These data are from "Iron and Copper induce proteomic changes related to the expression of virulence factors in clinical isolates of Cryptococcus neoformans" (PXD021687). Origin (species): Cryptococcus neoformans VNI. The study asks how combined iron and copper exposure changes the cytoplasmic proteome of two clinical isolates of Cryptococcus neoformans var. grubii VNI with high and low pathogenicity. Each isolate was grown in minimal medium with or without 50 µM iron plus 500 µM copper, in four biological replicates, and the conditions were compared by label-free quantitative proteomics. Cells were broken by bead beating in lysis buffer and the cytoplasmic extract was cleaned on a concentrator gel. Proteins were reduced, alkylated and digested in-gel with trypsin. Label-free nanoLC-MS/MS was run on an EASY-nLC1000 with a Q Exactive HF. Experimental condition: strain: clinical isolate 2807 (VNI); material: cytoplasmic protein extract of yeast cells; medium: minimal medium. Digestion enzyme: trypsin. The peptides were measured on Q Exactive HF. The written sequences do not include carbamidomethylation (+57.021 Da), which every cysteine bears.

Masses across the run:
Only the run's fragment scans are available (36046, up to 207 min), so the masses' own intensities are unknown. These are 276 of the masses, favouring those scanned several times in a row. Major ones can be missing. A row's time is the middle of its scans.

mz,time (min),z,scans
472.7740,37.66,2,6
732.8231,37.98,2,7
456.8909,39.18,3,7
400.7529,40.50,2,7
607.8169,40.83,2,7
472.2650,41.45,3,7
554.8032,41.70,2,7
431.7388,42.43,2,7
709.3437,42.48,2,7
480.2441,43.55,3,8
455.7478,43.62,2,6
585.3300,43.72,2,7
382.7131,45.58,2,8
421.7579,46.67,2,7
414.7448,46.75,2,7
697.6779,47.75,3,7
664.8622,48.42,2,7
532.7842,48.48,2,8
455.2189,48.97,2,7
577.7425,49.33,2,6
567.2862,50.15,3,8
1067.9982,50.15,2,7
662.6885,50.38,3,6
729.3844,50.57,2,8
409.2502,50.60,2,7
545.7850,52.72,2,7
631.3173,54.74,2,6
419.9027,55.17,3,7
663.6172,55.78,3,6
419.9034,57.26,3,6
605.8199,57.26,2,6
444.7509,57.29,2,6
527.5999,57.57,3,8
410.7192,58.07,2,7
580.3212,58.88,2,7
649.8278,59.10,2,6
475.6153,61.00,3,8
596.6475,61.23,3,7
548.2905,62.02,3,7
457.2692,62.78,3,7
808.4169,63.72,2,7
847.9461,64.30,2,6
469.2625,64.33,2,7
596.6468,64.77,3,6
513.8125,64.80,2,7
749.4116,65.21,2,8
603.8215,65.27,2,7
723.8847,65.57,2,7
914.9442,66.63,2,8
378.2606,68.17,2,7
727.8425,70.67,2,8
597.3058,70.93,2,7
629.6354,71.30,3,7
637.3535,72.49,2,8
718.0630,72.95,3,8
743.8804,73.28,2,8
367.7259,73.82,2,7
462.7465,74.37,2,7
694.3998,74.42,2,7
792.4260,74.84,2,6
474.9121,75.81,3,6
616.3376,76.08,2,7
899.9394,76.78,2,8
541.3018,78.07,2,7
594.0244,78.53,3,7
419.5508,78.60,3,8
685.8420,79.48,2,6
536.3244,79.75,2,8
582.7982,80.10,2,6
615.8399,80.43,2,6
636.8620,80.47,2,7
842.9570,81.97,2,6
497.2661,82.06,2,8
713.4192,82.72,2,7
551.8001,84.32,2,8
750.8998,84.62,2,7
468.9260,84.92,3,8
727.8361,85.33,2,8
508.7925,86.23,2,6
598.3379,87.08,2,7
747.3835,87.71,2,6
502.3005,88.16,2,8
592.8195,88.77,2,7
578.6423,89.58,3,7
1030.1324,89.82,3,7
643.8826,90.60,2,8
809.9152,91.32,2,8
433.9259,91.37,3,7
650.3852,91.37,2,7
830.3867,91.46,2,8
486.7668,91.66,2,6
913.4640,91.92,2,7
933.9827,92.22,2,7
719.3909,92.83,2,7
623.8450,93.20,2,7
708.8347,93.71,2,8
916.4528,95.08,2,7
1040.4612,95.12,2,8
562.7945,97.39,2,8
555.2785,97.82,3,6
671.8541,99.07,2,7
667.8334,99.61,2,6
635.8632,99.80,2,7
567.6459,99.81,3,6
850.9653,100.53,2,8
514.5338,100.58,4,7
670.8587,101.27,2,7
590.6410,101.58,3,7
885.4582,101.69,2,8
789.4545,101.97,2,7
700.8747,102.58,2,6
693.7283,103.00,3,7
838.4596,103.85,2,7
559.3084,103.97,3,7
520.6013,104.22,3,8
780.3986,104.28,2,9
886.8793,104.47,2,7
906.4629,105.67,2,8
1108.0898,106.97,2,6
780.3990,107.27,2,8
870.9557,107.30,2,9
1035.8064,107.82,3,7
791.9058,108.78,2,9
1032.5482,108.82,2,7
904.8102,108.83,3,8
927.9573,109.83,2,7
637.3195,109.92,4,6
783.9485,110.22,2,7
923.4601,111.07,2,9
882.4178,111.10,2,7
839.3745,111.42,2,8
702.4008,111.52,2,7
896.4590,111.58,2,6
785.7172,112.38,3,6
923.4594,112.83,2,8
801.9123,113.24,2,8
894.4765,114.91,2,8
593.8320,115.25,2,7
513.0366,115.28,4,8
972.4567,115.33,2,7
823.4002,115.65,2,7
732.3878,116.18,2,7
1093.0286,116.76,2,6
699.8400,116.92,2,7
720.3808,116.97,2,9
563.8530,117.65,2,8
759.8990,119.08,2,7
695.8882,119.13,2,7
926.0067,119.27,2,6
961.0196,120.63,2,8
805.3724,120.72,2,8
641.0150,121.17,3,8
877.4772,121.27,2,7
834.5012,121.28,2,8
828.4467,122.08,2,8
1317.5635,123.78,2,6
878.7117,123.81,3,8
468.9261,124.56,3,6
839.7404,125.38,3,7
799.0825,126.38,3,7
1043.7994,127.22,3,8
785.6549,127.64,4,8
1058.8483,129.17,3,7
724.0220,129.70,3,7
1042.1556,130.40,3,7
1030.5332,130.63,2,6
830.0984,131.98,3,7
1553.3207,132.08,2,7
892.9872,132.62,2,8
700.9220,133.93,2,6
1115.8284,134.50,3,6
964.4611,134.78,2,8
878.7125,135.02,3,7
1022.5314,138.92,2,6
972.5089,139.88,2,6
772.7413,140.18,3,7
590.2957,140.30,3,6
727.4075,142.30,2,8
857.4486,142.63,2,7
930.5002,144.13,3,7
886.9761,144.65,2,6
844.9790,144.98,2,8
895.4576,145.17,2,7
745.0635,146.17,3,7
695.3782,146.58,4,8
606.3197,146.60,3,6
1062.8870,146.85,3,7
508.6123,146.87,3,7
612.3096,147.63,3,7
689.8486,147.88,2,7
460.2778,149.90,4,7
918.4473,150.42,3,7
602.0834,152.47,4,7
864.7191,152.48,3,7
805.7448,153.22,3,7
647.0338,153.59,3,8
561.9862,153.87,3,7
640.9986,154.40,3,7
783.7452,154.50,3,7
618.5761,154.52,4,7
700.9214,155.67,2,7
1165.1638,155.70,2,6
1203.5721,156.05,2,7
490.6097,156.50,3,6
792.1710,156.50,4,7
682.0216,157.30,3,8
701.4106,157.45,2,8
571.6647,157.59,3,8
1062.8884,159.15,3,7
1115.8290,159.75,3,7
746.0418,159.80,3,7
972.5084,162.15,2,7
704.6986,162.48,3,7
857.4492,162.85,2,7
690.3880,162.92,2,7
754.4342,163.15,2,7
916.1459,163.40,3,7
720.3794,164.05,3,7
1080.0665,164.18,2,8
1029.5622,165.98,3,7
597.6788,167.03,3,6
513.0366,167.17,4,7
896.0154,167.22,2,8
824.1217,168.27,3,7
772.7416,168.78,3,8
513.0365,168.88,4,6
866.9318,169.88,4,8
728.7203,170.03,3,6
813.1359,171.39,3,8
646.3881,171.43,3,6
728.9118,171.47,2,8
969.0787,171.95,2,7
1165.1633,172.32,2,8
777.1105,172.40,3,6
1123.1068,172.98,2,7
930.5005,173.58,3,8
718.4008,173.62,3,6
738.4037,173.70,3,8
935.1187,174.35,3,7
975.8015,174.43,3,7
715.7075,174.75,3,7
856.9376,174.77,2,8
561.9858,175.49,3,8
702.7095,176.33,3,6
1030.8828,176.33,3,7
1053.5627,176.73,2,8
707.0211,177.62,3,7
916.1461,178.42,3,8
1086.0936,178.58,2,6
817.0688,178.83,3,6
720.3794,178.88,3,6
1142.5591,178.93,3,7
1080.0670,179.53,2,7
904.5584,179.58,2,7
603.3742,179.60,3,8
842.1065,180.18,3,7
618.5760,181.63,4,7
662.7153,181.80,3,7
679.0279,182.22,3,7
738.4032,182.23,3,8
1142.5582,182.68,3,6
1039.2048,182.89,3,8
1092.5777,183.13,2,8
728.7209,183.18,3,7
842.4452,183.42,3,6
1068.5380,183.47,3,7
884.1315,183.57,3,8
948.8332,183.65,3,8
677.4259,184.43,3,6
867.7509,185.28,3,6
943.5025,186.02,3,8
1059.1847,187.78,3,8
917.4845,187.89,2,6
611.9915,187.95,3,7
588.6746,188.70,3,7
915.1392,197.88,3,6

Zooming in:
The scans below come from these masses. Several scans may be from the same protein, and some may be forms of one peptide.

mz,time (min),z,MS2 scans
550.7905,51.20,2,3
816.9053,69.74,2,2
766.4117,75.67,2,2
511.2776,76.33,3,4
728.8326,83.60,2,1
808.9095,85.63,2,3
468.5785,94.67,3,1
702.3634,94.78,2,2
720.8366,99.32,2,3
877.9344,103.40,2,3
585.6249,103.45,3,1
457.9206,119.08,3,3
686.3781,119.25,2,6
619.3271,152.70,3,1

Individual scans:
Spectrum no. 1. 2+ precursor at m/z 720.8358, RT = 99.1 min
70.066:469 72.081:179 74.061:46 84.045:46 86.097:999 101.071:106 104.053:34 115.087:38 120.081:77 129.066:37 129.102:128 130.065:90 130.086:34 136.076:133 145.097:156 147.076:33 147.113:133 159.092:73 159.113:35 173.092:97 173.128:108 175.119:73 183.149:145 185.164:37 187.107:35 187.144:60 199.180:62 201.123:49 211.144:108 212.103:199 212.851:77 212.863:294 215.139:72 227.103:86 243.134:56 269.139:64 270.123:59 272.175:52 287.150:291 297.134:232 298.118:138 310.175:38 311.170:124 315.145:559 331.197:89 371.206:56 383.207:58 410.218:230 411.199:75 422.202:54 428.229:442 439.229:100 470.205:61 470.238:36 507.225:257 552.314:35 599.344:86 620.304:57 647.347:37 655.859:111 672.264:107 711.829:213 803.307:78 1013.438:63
Plausible peptides:
  QWLPLMSDCYK [firm, 99%]
Protein: Spermidine synthase (CNAG_03476, J9VTF4)
Interpreted peaks:
P immonium: 70.07
Q-NH3 immonium: 84.05
L/I immonium: 86.10
a1: 101.07
M immonium: 104.05
y1-H2O: 129.10
y1-NH3: 130.09
Y immonium: 136.08
y1: 147.11
W immonium: 159.09
internal LP-CO: 183.15
internal LP: 211.14
a2: 287.15
b2-H2O: 297.13
b2-NH3: 298.12
y2: 310.18
b2: 315.15
b3-H2O: 410.22
b3-NH3: 411.20
b3: 428.23
y3: 470.21
y8++: 507.23
y5: 672.26
precursor-H2O++: 711.83
y6: 803.31
y8: 1013.44

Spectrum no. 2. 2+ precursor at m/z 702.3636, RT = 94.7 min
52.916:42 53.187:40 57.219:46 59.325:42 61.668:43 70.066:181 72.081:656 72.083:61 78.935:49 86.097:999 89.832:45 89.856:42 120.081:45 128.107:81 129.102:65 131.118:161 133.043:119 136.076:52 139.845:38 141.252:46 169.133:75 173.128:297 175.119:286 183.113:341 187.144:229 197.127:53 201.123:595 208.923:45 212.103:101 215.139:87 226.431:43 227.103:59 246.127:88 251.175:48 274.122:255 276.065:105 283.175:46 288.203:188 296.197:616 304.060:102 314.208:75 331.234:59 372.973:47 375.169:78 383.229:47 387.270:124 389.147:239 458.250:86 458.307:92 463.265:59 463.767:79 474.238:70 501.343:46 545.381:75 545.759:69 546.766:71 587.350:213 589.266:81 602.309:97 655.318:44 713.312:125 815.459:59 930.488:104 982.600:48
Plausible peptides:
  VTLCDIDEAVIR [firm, 99%]
Protein: Spermidine synthase (CNAG_03476, J9VTF4)
Interpreted peaks:
V immonium: 72.08
L/I immonium: 86.10
C(cam) immonium: 133.04
a2: 173.13
y1: 175.12
b2-H2O: 183.11
internal TL-CO: 187.14
internal TL-H2O: 197.13
b2: 201.12
internal TL: 215.14
internal LC-CO: 246.13
internal LC: 274.12
internal CD: 276.07
y2: 288.20
b3-H2O: 296.20
b3: 314.21
internal TLC: 375.17
y3: 387.27
internal LCD: 389.15
y4: 458.31
b4: 474.24
y9++: 545.76
y5: 587.35
b5: 589.27
y10++: 602.31
y7: 815.46
y8: 930.49

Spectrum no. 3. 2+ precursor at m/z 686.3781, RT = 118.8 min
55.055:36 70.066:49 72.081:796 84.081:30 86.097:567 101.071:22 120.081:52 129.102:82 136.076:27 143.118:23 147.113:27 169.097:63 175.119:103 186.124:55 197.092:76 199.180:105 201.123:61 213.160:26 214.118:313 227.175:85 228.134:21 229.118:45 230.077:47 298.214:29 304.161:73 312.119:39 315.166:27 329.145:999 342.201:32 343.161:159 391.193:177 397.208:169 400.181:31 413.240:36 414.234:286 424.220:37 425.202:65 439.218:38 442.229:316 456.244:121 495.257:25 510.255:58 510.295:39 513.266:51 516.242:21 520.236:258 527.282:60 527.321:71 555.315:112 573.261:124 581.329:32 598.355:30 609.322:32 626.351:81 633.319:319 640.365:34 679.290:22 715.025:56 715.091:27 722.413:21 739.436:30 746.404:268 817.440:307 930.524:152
Plausible peptides:
  VNDILALLESER [firm, 99%]
Protein: Small subunit ribosomal protein S28 (CNAG_06847, J9VPT7)
Interpreted peaks:
V immonium: 72.08
L/I immonium: 86.10
y1: 175.12
a2: 186.12
b2-NH3: 197.09
internal IL-CO: 199.18
internal DI-CO: 201.12
b2: 214.12
internal IL: 227.18
internal DI: 229.12
internal ND: 230.08
internal ILA: 298.21
y2: 304.16
b3-NH3: 312.12
b3: 329.15
internal DIL: 342.20
internal NDI: 343.16
y3: 391.19
internal DILA: 413.24
a4: 414.23
b4-H2O: 424.22
b4-NH3: 425.20
b4: 442.23
internal NDIL: 456.24
y4: 520.24
a5: 527.32
b5: 555.32
a6: 598.36
b6-NH3: 609.32
b6: 626.35
y5: 633.32
b7-NH3: 722.41
b7: 739.44
y6: 746.40
y7: 817.44
y8: 930.52

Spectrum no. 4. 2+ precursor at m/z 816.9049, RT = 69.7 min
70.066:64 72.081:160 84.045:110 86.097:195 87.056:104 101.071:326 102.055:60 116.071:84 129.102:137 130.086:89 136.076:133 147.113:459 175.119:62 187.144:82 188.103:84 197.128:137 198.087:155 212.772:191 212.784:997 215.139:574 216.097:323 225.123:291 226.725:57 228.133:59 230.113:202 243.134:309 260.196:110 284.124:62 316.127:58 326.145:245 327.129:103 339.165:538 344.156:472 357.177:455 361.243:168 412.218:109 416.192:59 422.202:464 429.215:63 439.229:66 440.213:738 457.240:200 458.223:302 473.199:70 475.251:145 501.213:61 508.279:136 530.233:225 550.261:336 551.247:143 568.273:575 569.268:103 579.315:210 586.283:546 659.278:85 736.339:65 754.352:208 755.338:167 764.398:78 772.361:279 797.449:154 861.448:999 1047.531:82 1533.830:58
Plausible peptides:
  EINTQWPGQAM[Oxidation]TLK [firm, 99%]
Protein: Spermidine synthase (CNAG_03476, J9VTF4)
Interpreted peaks:
P immonium: 70.07
E-H2O immonium: 84.05
L/I immonium: 86.10
N immonium: 87.06
Q immonium: 101.07
a1: 102.06
y1-H2O: 129.10
y1-NH3: 130.09
y1: 147.11
internal NT-CO: 188.10
internal NT-H2O: 198.09
a2: 215.14
internal NT: 216.10
b2-H2O: 225.12
internal IN: 228.13
internal TQ: 230.11
b2: 243.13
y2: 260.20
internal NTQ-H2O: 326.15
b3-H2O: 339.17
internal NTQ: 344.16
b3: 357.18
y3: 361.24
internal TQW: 416.19
b4-H2O: 440.21
internal INTQ: 457.24
b4: 458.22
internal PGQAM[Oxidation]: 501.21
y4: 508.28
internal NTQW: 530.23
b5-H2O: 568.27
y5: 579.32
b5: 586.28
b6-H2O: 754.35
b6-NH3: 755.34
y7: 764.40
b6: 772.36
y8-CH4SO: 797.45
y8: 861.45
y9: 1047.53

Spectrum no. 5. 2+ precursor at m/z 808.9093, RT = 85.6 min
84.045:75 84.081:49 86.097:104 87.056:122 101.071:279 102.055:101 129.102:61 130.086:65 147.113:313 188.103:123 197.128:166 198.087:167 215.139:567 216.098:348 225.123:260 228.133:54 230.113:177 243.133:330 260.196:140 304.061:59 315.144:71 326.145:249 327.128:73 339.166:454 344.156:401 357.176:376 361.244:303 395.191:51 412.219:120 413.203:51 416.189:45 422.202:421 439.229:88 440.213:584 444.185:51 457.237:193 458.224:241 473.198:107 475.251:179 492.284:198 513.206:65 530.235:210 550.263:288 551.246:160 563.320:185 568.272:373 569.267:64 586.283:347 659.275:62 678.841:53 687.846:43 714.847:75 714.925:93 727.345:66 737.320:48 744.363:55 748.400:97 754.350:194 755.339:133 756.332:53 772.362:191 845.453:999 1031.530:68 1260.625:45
Against scan 4, this peptide measures about 15.99 Da lighter. The peaks in common include scan 4's b2, b3, b4, b5, b6, y1, y2 and y3. Moved by the same mass: that scan's y4 to 492.28, y5 to 563.32, y7 to 748.40, y8 to 845.45, y9 to 1031.53.
Plausible peptides:
  EINTQWPGQAMTLK [firm, 99%]
Protein: Spermidine synthase (CNAG_03476, J9VTF4)
Interpreted peaks:
E-H2O immonium: 84.05
K-NH3 immonium: 84.08
L/I immonium: 86.10
N immonium: 87.06
Q immonium: 101.07
a1: 102.06
y1-H2O: 129.10
y1-NH3: 130.09
y1: 147.11
internal NT-CO: 188.10
internal NT-H2O: 198.09
a2: 215.14
internal NT: 216.10
b2-H2O: 225.12
internal IN: 228.13
internal TQ: 230.11
b2: 243.13
y2: 260.20
internal QW: 315.14
internal NTQ-H2O: 326.15
b3-H2O: 339.17
internal NTQ: 344.16
b3: 357.18
y3: 361.24
internal TQW: 416.19
b4-H2O: 440.21
internal INTQ: 457.24
b4: 458.22
y4: 492.28
internal NTQW: 530.24
y5: 563.32
b5-H2O: 568.27
b5: 586.28
y12-H2O++: 678.84
y12++: 687.85
a6: 744.36
y7: 748.40
b6-H2O: 754.35
b6-NH3: 755.34
b6: 772.36
y8: 845.45
y9: 1031.53

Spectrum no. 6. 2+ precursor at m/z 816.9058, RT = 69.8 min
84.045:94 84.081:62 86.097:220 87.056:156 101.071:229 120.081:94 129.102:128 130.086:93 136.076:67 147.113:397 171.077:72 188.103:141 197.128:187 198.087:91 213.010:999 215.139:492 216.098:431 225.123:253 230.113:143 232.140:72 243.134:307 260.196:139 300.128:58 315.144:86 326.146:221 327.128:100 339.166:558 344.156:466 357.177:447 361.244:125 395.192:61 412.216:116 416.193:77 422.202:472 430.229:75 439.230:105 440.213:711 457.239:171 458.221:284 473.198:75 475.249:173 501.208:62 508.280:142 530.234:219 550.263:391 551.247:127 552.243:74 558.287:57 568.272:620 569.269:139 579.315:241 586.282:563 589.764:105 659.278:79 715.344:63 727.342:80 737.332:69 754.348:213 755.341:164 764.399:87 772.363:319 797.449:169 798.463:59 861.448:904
The same precursor as scan 4 and at about the same time. Recurring here: that scan's b6, y1, y2, y3, y4, y5, y7 and y8.
Plausible peptides:
  EINTQWPGQAM[Oxidation]TLK [firm, 99%]
Protein: Spermidine synthase (CNAG_03476, J9VTF4)
Interpreted peaks:
E-H2O immonium: 84.05
K-NH3 immonium: 84.08
L/I immonium: 86.10
N immonium: 87.06
Q immonium: 101.07
y1-H2O: 129.10
y1-NH3: 130.09
y1: 147.11
internal NT-CO: 188.10
internal NT-H2O: 198.09
a2: 215.14
internal NT: 216.10
b2-H2O: 225.12
internal TQ: 230.11
b2: 243.13
y2: 260.20
internal QW: 315.14
internal NTQ-H2O: 326.15
b3-H2O: 339.17
internal NTQ: 344.16
b3: 357.18
y3: 361.24
internal TQW: 416.19
a4: 430.23
b4-H2O: 440.21
internal INTQ: 457.24
b4: 458.22
internal PGQAM[Oxidation]: 501.21
y4: 508.28
internal NTQW: 530.23
a5: 558.29
b5-H2O: 568.27
y5: 579.32
b5: 586.28
b6-H2O: 754.35
b6-NH3: 755.34
y7: 764.40
b6: 772.36
y8-CH4SO: 797.45
y8: 861.45

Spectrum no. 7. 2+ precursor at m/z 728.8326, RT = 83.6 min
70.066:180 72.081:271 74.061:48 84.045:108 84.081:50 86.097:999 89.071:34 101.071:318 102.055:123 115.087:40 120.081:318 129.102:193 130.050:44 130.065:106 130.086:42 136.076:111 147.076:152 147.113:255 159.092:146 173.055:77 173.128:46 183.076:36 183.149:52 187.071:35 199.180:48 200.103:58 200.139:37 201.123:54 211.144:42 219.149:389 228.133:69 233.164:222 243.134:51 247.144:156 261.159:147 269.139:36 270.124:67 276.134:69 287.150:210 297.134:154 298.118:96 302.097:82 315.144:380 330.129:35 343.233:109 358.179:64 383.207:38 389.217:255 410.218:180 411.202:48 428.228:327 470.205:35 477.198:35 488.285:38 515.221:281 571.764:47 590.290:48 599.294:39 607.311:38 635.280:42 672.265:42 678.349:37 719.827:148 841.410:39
Against scan 1, the neutral mass is about 15.99 Da heavier. Shared peaks include scan 1's b2, b3, y1, y3 and y5. Shifted by that mass, divided by the ion's charge: that scan's y8++ to 515.22.
Plausible peptides:
  QWLPLM[Oxidation]SDCYK [firm, 99%]
Protein: Spermidine synthase (CNAG_03476, J9VTF4)
Interpreted peaks:
P immonium: 70.07
Q-NH3 immonium: 84.05
K-NH3 immonium: 84.08
L/I immonium: 86.10
a1: 101.07
y1-H2O: 129.10
y1-NH3: 130.09
Y immonium: 136.08
y1: 147.11
W immonium: 159.09
internal LP-CO: 183.15
internal LP: 211.14
a2: 287.15
b2-H2O: 297.13
b2-NH3: 298.12
b2: 315.14
internal PLM[Oxidation]: 358.18
b3-H2O: 410.22
b3-NH3: 411.20
b3: 428.23
y3: 470.21
y8++: 515.22
y9++: 571.76
y5: 672.27
precursor-H2O++: 719.83

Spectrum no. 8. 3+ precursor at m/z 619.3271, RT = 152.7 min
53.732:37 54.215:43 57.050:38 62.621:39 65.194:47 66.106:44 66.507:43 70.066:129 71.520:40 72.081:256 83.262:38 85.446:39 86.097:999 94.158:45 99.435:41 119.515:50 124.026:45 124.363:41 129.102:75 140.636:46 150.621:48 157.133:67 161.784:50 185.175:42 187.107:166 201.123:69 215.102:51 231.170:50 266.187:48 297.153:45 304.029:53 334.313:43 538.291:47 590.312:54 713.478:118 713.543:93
Plausible peptides: no peptide assigned

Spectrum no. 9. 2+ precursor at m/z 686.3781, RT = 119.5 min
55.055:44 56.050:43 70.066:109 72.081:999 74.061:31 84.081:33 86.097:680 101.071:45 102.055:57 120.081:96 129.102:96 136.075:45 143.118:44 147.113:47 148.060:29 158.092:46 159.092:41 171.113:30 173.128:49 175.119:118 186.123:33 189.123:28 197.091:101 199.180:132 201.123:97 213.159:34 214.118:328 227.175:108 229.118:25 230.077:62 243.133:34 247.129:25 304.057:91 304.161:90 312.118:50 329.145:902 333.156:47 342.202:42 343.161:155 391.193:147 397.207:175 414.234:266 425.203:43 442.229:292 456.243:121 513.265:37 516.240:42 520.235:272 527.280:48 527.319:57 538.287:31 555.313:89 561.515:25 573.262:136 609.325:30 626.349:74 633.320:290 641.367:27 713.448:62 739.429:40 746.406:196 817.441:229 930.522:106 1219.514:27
Same precursor as scan 3. Recurring here: that scan's y1, y2, y3, y4, y5, y6, y7 and y8.
Plausible peptides:
  VNDILALLESER [firm, 99%]
Protein: Small subunit ribosomal protein S28 (CNAG_06847, J9VPT7)
Interpreted peaks:
V immonium: 72.08
L/I immonium: 86.10
E immonium: 102.06
y1-NH3: 158.09
y1: 175.12
a2: 186.12
b2-NH3: 197.09
internal IL-CO: 199.18
internal DI-CO: 201.12
b2: 214.12
internal IL: 227.18
internal DI: 229.12
internal ND: 230.08
internal LE: 243.13
y2: 304.16
b3-NH3: 312.12
b3: 329.15
internal DIL: 342.20
internal NDI: 343.16
y3: 391.19
a4: 414.23
b4-NH3: 425.20
b4: 442.23
internal NDIL: 456.24
y4: 520.24
a5: 527.32
b5-NH3: 538.29
b5: 555.31
b6-NH3: 609.33
b6: 626.35
y5: 633.32
b7: 739.43
y6: 746.41
y7: 817.44
y8: 930.52

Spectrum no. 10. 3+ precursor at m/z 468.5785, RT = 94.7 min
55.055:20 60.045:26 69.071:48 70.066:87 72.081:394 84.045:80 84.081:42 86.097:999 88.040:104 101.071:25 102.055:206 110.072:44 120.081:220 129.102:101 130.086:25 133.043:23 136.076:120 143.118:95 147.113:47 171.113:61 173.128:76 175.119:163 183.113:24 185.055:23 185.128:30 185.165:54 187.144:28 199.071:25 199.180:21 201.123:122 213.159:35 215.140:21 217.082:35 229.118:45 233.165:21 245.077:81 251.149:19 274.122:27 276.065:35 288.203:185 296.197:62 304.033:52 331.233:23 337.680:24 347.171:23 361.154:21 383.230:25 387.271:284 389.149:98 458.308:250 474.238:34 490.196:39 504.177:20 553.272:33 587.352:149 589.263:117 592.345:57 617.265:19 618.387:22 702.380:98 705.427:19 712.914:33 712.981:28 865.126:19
The same neutral mass as scan 2, in a different charge state and at about the same time. Shared peaks include scan 2's b2, b4, b5, y1, y2, y3, y4 and y5.
Plausible peptides:
  VTLCDIDEAVIR [firm, 99%]
Protein: Spermidine synthase (CNAG_03476, J9VTF4)
Interpreted peaks:
V immonium: 72.08
E-H2O immonium: 84.05
L/I immonium: 86.10
D immonium: 88.04
E immonium: 102.06
C(cam) immonium: 133.04
internal AV-CO: 143.12
internal AV: 171.11
a2: 173.13
y1: 175.12
b2-H2O: 183.11
internal VI-CO: 185.17
internal TL-CO: 187.14
b2: 201.12
internal VI: 213.16
internal TL: 215.14
internal DE-CO: 217.08
internal DI: 229.12
internal DE: 245.08
internal LC: 274.12
internal CD: 276.07
y2: 288.20
b3-H2O: 296.20
y3: 387.27
internal LCD: 389.15
y4: 458.31
b4: 474.24
internal TLCD: 490.20
internal CDID: 504.18
y5: 587.35
b5: 589.26
y6: 702.38

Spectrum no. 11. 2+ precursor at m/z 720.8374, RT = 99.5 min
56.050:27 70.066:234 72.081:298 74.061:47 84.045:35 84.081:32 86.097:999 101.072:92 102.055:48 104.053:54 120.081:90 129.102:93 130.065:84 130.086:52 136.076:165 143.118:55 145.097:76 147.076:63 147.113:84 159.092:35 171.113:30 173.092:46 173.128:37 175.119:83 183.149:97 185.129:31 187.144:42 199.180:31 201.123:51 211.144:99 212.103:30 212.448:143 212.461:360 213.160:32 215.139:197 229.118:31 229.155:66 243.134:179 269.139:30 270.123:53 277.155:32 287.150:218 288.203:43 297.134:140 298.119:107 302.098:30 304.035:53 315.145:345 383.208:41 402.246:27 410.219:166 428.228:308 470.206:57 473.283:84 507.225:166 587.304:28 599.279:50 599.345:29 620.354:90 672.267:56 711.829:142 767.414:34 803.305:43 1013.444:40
The same precursor as scan 1 and at about the same time. The peaks in common include that scan's b2, b3, y1, y3, y5, y6, y8 and y8++.
Plausible peptides:
  QWLPLMSDCYK [firm, 99%]
Protein: Spermidine synthase (CNAG_03476, J9VTF4)
Interpreted peaks:
P immonium: 70.07
Q-NH3 immonium: 84.05
K-NH3 immonium: 84.08
L/I immonium: 86.10
a1: 101.07
M immonium: 104.05
y1-H2O: 129.10
y1-NH3: 130.09
Y immonium: 136.08
y1: 147.11
W immonium: 159.09
internal LP-CO: 183.15
internal LP: 211.14
a2: 287.15
b2-H2O: 297.13
b2-NH3: 298.12
b2: 315.15
b3-H2O: 410.22
b3: 428.23
y3: 470.21
y8++: 507.23
b5-H2O: 620.35
y5: 672.27
precursor-H2O++: 711.83
y6: 803.31
y8: 1013.44

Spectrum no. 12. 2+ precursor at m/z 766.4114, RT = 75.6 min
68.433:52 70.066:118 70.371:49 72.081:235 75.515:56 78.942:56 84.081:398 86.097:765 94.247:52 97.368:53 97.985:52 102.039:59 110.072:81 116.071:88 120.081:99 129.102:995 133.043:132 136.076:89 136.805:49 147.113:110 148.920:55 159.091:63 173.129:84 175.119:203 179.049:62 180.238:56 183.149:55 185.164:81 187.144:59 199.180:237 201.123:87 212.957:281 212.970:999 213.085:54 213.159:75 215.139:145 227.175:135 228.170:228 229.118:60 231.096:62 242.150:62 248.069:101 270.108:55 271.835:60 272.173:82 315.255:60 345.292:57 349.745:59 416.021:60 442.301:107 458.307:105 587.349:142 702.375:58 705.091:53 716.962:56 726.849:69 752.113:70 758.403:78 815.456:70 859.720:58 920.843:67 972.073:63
Compared with scan 10, this peptide measures about 128.09 Da heavier. The peaks in common include scan 10's y1, y4, y5 and y6.
Plausible peptides:
  KVTLCDIDEAVIR [firm, 99%]
Protein: Spermidine synthase (CNAG_03476, J9VTF4)
Interpreted peaks:
V immonium: 72.08
K-NH3 immonium: 84.08
L/I immonium: 86.10
C(cam) immonium: 133.04
y1: 175.12
b2: 228.17
b4: 442.30
y4: 458.31
y5: 587.35
y6: 702.38
y7: 815.46

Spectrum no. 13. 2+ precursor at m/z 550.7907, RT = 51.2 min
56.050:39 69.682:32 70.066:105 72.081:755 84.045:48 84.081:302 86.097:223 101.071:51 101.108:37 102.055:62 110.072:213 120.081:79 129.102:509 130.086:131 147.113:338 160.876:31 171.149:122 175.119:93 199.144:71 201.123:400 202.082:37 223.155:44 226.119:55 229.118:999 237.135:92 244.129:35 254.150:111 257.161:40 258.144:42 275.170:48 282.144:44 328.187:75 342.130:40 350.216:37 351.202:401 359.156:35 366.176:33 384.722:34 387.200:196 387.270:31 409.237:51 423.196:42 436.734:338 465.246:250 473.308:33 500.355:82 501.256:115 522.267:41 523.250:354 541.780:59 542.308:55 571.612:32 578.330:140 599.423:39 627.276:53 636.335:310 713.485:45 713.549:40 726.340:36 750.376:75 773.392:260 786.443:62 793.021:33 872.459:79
Plausible peptides:
  VEVHIGDGFK [firm, 99%]
Protein: Spermidine synthase (CNAG_03476, J9VTF4)
Interpreted peaks:
V immonium: 72.08
E-H2O immonium: 84.05
K-NH3 immonium: 84.08
L/I immonium: 86.10
K immonium: 101.11
E immonium: 102.06
H immonium: 110.07
F immonium: 120.08
y1-H2O: 129.10
y1-NH3: 130.09
y1: 147.11
a2: 201.12
b2: 229.12
internal VH: 237.14
b3: 328.19
internal VHI: 350.22
y3: 351.20
internal EVH: 366.18
y7++: 387.20
internal HIGD: 423.20
y8++: 436.73
b4: 465.25
y9++: 501.26
y5: 523.25
precursor-H2O++: 541.78
b5: 578.33
y6: 636.34
b7: 750.38
y7: 773.39
y8: 872.46

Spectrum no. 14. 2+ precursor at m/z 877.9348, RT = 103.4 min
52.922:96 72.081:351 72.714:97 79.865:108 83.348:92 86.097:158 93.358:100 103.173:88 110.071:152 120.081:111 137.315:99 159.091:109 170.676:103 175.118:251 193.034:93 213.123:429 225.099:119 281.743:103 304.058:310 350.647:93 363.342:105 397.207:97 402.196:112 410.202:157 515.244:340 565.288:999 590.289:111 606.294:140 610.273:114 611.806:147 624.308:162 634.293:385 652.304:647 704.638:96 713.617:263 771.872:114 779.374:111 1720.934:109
Plausible peptides:
  [Acetyl]-AVSQSHPNIVDGWFR [firm, 99%]
Protein: Spermidine synthase (CNAG_03476, J9VTF4)
Interpreted peaks:
V immonium: 72.08
L/I immonium: 86.10
H immonium: 110.07
F immonium: 120.08
W immonium: 159.09
y1: 175.12
b2: 213.12
internal SH: 225.10
internal VSQS: 402.20
b4-H2O: 410.20
b5: 515.24
y4: 565.29
y10-H2O++: 611.81
b12++: 624.31
b6-H2O: 634.29
b6: 652.30
y13++: 771.87
y6: 779.37

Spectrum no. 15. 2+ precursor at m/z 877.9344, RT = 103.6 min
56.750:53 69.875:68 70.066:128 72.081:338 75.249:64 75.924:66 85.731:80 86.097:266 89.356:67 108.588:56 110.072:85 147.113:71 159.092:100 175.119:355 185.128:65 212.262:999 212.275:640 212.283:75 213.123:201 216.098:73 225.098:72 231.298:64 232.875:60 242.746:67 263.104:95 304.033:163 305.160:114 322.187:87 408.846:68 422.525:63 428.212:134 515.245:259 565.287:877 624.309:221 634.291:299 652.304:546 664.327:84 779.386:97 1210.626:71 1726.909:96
Same precursor as scan 14 and at about the same time. Recurring here: scan 14's b2, b5, b6, b12++, y1, y4 and y6.
Plausible peptides:
  [Acetyl]-AVSQSHPNIVDGWFR [firm, 99%]
Protein: Spermidine synthase (CNAG_03476, J9VTF4)
Interpreted peaks:
P immonium: 70.07
V immonium: 72.08
L/I immonium: 86.10
H immonium: 110.07
W immonium: 159.09
y1: 175.12
a2: 185.13
b2: 213.12
internal SQ: 216.10
internal SH: 225.10
y2-NH3: 305.16
y2: 322.19
b4: 428.21
b5: 515.25
y4: 565.29
b12++: 624.31
b6-H2O: 634.29
b6: 652.30
y11++: 664.33
y6: 779.39

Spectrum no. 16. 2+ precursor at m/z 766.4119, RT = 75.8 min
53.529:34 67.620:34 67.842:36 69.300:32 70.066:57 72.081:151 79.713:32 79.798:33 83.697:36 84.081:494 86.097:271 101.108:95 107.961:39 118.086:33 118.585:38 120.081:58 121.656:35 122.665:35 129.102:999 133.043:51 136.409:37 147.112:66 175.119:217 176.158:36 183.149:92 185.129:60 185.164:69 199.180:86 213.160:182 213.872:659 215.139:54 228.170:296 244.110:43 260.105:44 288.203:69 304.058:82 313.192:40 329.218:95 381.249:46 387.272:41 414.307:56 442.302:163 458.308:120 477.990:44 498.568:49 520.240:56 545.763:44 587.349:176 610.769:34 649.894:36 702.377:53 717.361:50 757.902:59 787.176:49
The same precursor as scan 12 and at about the same time. Recurring here: scan 12's b2, b4, y1, y4, y5 and y6.
Plausible peptides:
  KVTLCDIDEAVIR [firm, 99%]
Protein: Spermidine synthase (CNAG_03476, J9VTF4)
Interpreted peaks:
V immonium: 72.08
K-NH3 immonium: 84.08
L/I immonium: 86.10
a1: 101.11
C(cam) immonium: 133.04
y1: 175.12
b2: 228.17
y2: 288.20
b3: 329.22
y3: 387.27
a4: 414.31
b4: 442.30
y4: 458.31
y9++: 545.76
y5: 587.35
y6: 702.38
b6: 717.36
precursor-NH3++: 757.90

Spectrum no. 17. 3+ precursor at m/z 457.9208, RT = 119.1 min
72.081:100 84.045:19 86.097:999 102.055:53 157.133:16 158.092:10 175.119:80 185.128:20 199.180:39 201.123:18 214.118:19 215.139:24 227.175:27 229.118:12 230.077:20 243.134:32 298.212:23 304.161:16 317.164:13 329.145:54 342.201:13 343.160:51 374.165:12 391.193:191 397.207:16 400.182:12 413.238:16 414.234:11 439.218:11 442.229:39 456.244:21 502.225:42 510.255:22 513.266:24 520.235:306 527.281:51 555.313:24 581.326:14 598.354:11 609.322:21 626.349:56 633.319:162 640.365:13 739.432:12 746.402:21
The same neutral mass as scan 3, at another charge and at about the same time. Shared peaks include that scan's b6, b7, y1, y2, y3, y4, y5 and y6.
Plausible peptides:
  VNDILALLESER [firm, 99%]
Protein: Small subunit ribosomal protein S28 (CNAG_06847, J9VPT7)
Interpreted peaks:
V immonium: 72.08
E-H2O immonium: 84.05
L/I immonium: 86.10
E immonium: 102.06
internal LA-CO: 157.13
y1-NH3: 158.09
y1: 175.12
internal LA: 185.13
internal IL-CO: 199.18
internal DI-CO: 201.12
b2: 214.12
internal LE-CO: 215.14
internal IL: 227.18
internal DI: 229.12
internal ND: 230.08
internal LE: 243.13
internal ILA: 298.21
y2: 304.16
y5++: 317.16
b3: 329.15
internal DIL: 342.20
internal NDI: 343.16
y3-NH3: 374.17
y3: 391.19
internal DILA: 413.24
a4: 414.23
b4: 442.23
internal NDIL: 456.24
y4-H2O: 502.23
y4: 520.24
b5: 555.31
a6: 598.35
b6-NH3: 609.32
b6: 626.35
y5: 633.32
b7: 739.43
y6: 746.40

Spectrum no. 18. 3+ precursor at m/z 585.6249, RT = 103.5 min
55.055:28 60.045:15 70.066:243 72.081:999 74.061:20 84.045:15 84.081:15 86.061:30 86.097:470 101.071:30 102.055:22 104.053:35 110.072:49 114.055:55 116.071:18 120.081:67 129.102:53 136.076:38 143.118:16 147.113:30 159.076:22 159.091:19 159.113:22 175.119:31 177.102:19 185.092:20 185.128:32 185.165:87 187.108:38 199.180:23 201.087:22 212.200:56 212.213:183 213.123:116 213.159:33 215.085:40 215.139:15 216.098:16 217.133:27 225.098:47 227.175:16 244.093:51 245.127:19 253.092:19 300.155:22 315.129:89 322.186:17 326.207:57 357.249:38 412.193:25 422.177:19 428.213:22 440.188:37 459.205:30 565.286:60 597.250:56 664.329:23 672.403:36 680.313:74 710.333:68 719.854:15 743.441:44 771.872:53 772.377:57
The same neutral mass as scan 15, in a different charge state and at about the same time. Shared peaks include that scan's b2, b4, y1, y2, y4 and y11++.
Plausible peptides:
  [Acetyl]-AVSQSHPNIVDGWFR [firm, 99%]
Protein: Spermidine synthase (CNAG_03476, J9VTF4)
Interpreted peaks:
S immonium: 60.05
P immonium: 70.07
V immonium: 72.08
Q-NH3 immonium: 84.05
a1: 86.06
L/I immonium: 86.10
Q immonium: 101.07
H immonium: 110.07
b1: 114.06
F immonium: 120.08
W immonium: 159.09
internal VS-CO: 159.11
y1: 175.12
a2: 185.13
internal IV-CO: 185.17
internal VS: 187.11
b2: 213.12
internal IV: 213.16
internal SQ: 216.10
internal SH: 225.10
b3: 300.16
y2: 322.19
b4: 428.21
internal SQSH: 440.19
y4: 565.29
y11++: 664.33
y5: 680.31
y13++: 771.87
y13++ 13C: 772.38

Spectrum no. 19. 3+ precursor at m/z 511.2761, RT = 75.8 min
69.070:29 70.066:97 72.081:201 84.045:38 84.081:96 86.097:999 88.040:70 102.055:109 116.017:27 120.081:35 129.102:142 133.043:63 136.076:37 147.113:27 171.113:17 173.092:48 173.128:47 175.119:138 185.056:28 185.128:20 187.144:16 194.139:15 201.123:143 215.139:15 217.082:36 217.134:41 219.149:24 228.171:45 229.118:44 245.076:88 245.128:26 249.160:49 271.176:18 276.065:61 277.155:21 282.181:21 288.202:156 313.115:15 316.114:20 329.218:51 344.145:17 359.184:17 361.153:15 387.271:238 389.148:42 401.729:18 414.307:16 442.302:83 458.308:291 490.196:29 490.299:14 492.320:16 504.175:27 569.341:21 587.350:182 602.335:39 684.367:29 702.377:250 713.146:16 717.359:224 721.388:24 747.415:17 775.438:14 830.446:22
The same neutral mass as scan 12, at another charge and at about the same time. The peaks in common include that scan's b2, b4, y1, y4, y5 and y6.
Plausible peptides:
  KVTLCDIDEAVIR [firm, 99%]
Protein: Spermidine synthase (CNAG_03476, J9VTF4)
Interpreted peaks:
V immonium: 72.08
E-H2O immonium: 84.05
K-NH3 immonium: 84.08
L/I immonium: 86.10
D immonium: 88.04
E immonium: 102.06
C(cam) immonium: 133.04
internal AV: 171.11
internal VT-CO: 173.13
y1: 175.12
internal TL-CO: 187.14
y3++: 194.14
internal VT: 201.12
internal TL: 215.14
internal DE-CO: 217.08
b2: 228.17
internal DI: 229.12
internal DE: 245.08
y2-NH3: 271.18
internal CD: 276.07
y2: 288.20
internal DEA: 316.11
b3: 329.22
internal DID: 344.15
b6++: 359.18
y3: 387.27
internal LCD: 389.15
a4: 414.31
b4: 442.30
y4: 458.31
internal TLCD: 490.20
internal CDID: 504.18
y5-H2O: 569.34
y5: 587.35
b5: 602.34
y6-H2O: 684.37
y6: 702.38
b6: 717.36
b7: 830.45

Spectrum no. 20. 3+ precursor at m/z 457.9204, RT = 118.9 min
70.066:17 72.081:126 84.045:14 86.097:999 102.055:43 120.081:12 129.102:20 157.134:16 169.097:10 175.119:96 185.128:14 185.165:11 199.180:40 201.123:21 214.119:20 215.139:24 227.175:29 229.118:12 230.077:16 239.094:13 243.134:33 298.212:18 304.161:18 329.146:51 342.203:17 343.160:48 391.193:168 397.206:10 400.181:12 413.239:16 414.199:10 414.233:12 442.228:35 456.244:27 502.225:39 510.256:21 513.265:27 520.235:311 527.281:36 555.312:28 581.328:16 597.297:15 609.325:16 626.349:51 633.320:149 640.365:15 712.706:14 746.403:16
The same precursor as scan 17 and at about the same time. Recurring here: that scan's b5, b6, y1, y2, y3, y4, y5 and y6.
Plausible peptides:
  VNDILALLESER [firm, 99%]
Protein: Small subunit ribosomal protein S28 (CNAG_06847, J9VPT7)
Interpreted peaks:
V immonium: 72.08
E-H2O immonium: 84.05
L/I immonium: 86.10
E immonium: 102.06
internal LA-CO: 157.13
y1: 175.12
internal LA: 185.13
internal IL-CO: 199.18
internal DI-CO: 201.12
b2: 214.12
internal LE-CO: 215.14
internal IL: 227.18
internal DI: 229.12
internal ND: 230.08
internal LE: 243.13
internal ILA: 298.21
y2: 304.16
b3: 329.15
internal DIL: 342.20
internal NDI: 343.16
y3: 391.19
internal DILA: 413.24
a4: 414.23
b4: 442.23
internal NDIL: 456.24
y4-H2O: 502.23
y4: 520.24
b5: 555.31
b6-NH3: 609.33
b6: 626.35
y5: 633.32
y6: 746.40

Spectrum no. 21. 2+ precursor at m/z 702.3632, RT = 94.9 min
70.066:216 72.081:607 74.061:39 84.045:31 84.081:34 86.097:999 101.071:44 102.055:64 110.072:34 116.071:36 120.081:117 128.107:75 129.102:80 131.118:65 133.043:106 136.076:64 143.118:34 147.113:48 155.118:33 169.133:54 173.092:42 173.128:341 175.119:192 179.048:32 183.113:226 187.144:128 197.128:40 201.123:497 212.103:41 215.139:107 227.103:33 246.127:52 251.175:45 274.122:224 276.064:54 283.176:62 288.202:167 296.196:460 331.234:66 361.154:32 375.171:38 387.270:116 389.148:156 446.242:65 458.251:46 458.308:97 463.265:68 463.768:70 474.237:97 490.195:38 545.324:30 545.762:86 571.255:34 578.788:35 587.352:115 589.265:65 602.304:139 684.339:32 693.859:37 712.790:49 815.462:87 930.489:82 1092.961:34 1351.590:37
Same precursor as scan 2 and at about the same time. Recurring here: scan 2's y2, y3, y4, y5, y7, y8, y9++ and y10++.
Plausible peptides:
  VTLCDIDEAVIR [firm, 99%]
Protein: Spermidine synthase (CNAG_03476, J9VTF4)
Interpreted peaks:
V immonium: 72.08
T immonium: 74.06
E-H2O immonium: 84.05
L/I immonium: 86.10
E immonium: 102.06
C(cam) immonium: 133.04
a2: 173.13
y1: 175.12
b2-H2O: 183.11
internal TL-CO: 187.14
internal TL-H2O: 197.13
b2: 201.12
internal TL: 215.14
internal LC-CO: 246.13
internal LC: 274.12
internal CD: 276.06
y2: 288.20
b3-H2O: 296.20
internal TLC: 375.17
y3: 387.27
internal LCD: 389.15
a4: 446.24
y4: 458.31
b4: 474.24
internal TLCD: 490.20
y9++: 545.76
b5-H2O: 571.26
y5: 587.35
b5: 589.27
y10++: 602.30
b6-H2O: 684.34
y7: 815.46
y8: 930.49

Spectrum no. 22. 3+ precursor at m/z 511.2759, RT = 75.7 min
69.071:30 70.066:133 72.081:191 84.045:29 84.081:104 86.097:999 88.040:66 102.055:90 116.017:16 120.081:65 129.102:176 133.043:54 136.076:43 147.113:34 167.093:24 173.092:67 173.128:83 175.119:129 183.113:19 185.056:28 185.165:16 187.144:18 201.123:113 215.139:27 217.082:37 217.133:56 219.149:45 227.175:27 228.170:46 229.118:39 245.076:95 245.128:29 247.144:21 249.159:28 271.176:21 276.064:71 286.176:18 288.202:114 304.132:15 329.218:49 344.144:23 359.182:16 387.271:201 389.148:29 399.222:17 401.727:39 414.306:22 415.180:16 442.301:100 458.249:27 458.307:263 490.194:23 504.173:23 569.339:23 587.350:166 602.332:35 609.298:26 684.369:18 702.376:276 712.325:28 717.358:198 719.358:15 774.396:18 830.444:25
Same precursor as scan 19 and at about the same time. The peaks in common include that scan's b6++, b7, y1, y2, y3, y4, y5 and y6.
Plausible peptides:
  KVTLCDIDEAVIR [firm, 99%]
Protein: Spermidine synthase (CNAG_03476, J9VTF4)
Interpreted peaks:
V immonium: 72.08
E-H2O immonium: 84.05
K-NH3 immonium: 84.08
L/I immonium: 86.10
D immonium: 88.04
E immonium: 102.06
C(cam) immonium: 133.04
internal VT-CO: 173.13
y1: 175.12
internal VT-H2O: 183.11
internal TL-CO: 187.14
internal VT: 201.12
internal TL: 215.14
internal DE-CO: 217.08
b2: 228.17
internal DI: 229.12
internal DE: 245.08
y2-NH3: 271.18
internal CD: 276.06
y2: 288.20
b3: 329.22
internal DID: 344.14
b6++: 359.18
y3: 387.27
internal LCD: 389.15
a4: 414.31
internal DEAV: 415.18
b4: 442.30
y4: 458.31
internal TLCD: 490.19
internal CDID: 504.17
y5-H2O: 569.34
y5: 587.35
b5: 602.33
y6-H2O: 684.37
y6: 702.38
b6: 717.36
b7: 830.44

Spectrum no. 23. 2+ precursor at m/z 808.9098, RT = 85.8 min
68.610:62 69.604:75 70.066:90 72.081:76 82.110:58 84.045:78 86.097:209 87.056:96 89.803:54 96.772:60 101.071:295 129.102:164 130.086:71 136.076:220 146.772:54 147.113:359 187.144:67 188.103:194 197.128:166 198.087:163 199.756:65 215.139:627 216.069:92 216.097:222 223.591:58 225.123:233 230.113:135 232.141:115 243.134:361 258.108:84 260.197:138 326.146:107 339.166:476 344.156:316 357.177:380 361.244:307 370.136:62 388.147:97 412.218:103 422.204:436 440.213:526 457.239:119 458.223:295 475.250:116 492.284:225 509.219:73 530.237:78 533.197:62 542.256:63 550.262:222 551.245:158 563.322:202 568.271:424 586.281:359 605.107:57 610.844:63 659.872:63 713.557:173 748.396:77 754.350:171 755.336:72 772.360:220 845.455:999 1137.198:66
The same precursor as scan 5 and at about the same time. The peaks in common include scan 5's b6, y1, y2, y3, y4, y5, y7 and y8.
Plausible peptides:
  EINTQWPGQAMTLK [firm, 99%]
Protein: Spermidine synthase (CNAG_03476, J9VTF4)
Interpreted peaks:
P immonium: 70.07
E-H2O immonium: 84.05
L/I immonium: 86.10
N immonium: 87.06
Q immonium: 101.07
y1-H2O: 129.10
y1-NH3: 130.09
y1: 147.11
internal NT-CO: 188.10
internal NT-H2O: 198.09
a2: 215.14
internal NT: 216.10
b2-H2O: 225.12
internal TQ: 230.11
b2: 243.13
y2: 260.20
internal NTQ-H2O: 326.15
b3-H2O: 339.17
internal NTQ: 344.16
b3: 357.18
y3: 361.24
b4-H2O: 440.21
internal INTQ: 457.24
b4: 458.22
y4: 492.28
internal NTQW: 530.24
y5: 563.32
b5-H2O: 568.27
b5: 586.28
y7: 748.40
b6-H2O: 754.35
b6-NH3: 755.34
b6: 772.36
y8: 845.46

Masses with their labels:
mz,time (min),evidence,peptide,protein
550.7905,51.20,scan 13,VEVHIGDGFK,Spermidine synthase (J9VTF4)
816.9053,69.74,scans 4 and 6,EINTQWPGQAM[Oxidation]TLK,Spermidine synthase (J9VTF4)
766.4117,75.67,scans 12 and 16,KVTLCDIDEAVIR,Spermidine synthase (J9VTF4)
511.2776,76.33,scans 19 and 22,KVTLCDIDEAVIR,Spermidine synthase (J9VTF4)
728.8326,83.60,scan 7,QWLPLM[Oxidation]SDCYK,Spermidine synthase (J9VTF4)
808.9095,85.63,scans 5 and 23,EINTQWPGQAMTLK,Spermidine synthase (J9VTF4)
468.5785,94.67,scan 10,VTLCDIDEAVIR,Spermidine synthase (J9VTF4)
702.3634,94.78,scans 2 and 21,VTLCDIDEAVIR,Spermidine synthase (J9VTF4)
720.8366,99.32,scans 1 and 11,QWLPLMSDCYK,Spermidine synthase (J9VTF4)
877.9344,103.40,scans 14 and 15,[Acetyl]-AVSQSHPNIVDGWFR,Spermidine synthase (J9VTF4)
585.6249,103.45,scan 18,[Acetyl]-AVSQSHPNIVDGWFR,Spermidine synthase (J9VTF4)
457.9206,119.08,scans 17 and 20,VNDILALLESER,Small subunit ribosomal protein S28 (J9VPT7)
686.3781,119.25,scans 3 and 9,VNDILALLESER,Small subunit ribosomal protein S28 (J9VPT7)
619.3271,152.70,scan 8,unknown,-

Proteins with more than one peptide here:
- Scans 1, 2, 4, 5, 6, 7, 10, 11, 12, 13, 14, 15, 16, 18, 19, 21, 22 and 23: 6 peptides of Spermidine synthase (CNAG_03476, J9VTF4). These scans cover residues 2-30, 113-125, 129-139 and 143-152 of its 750 residues.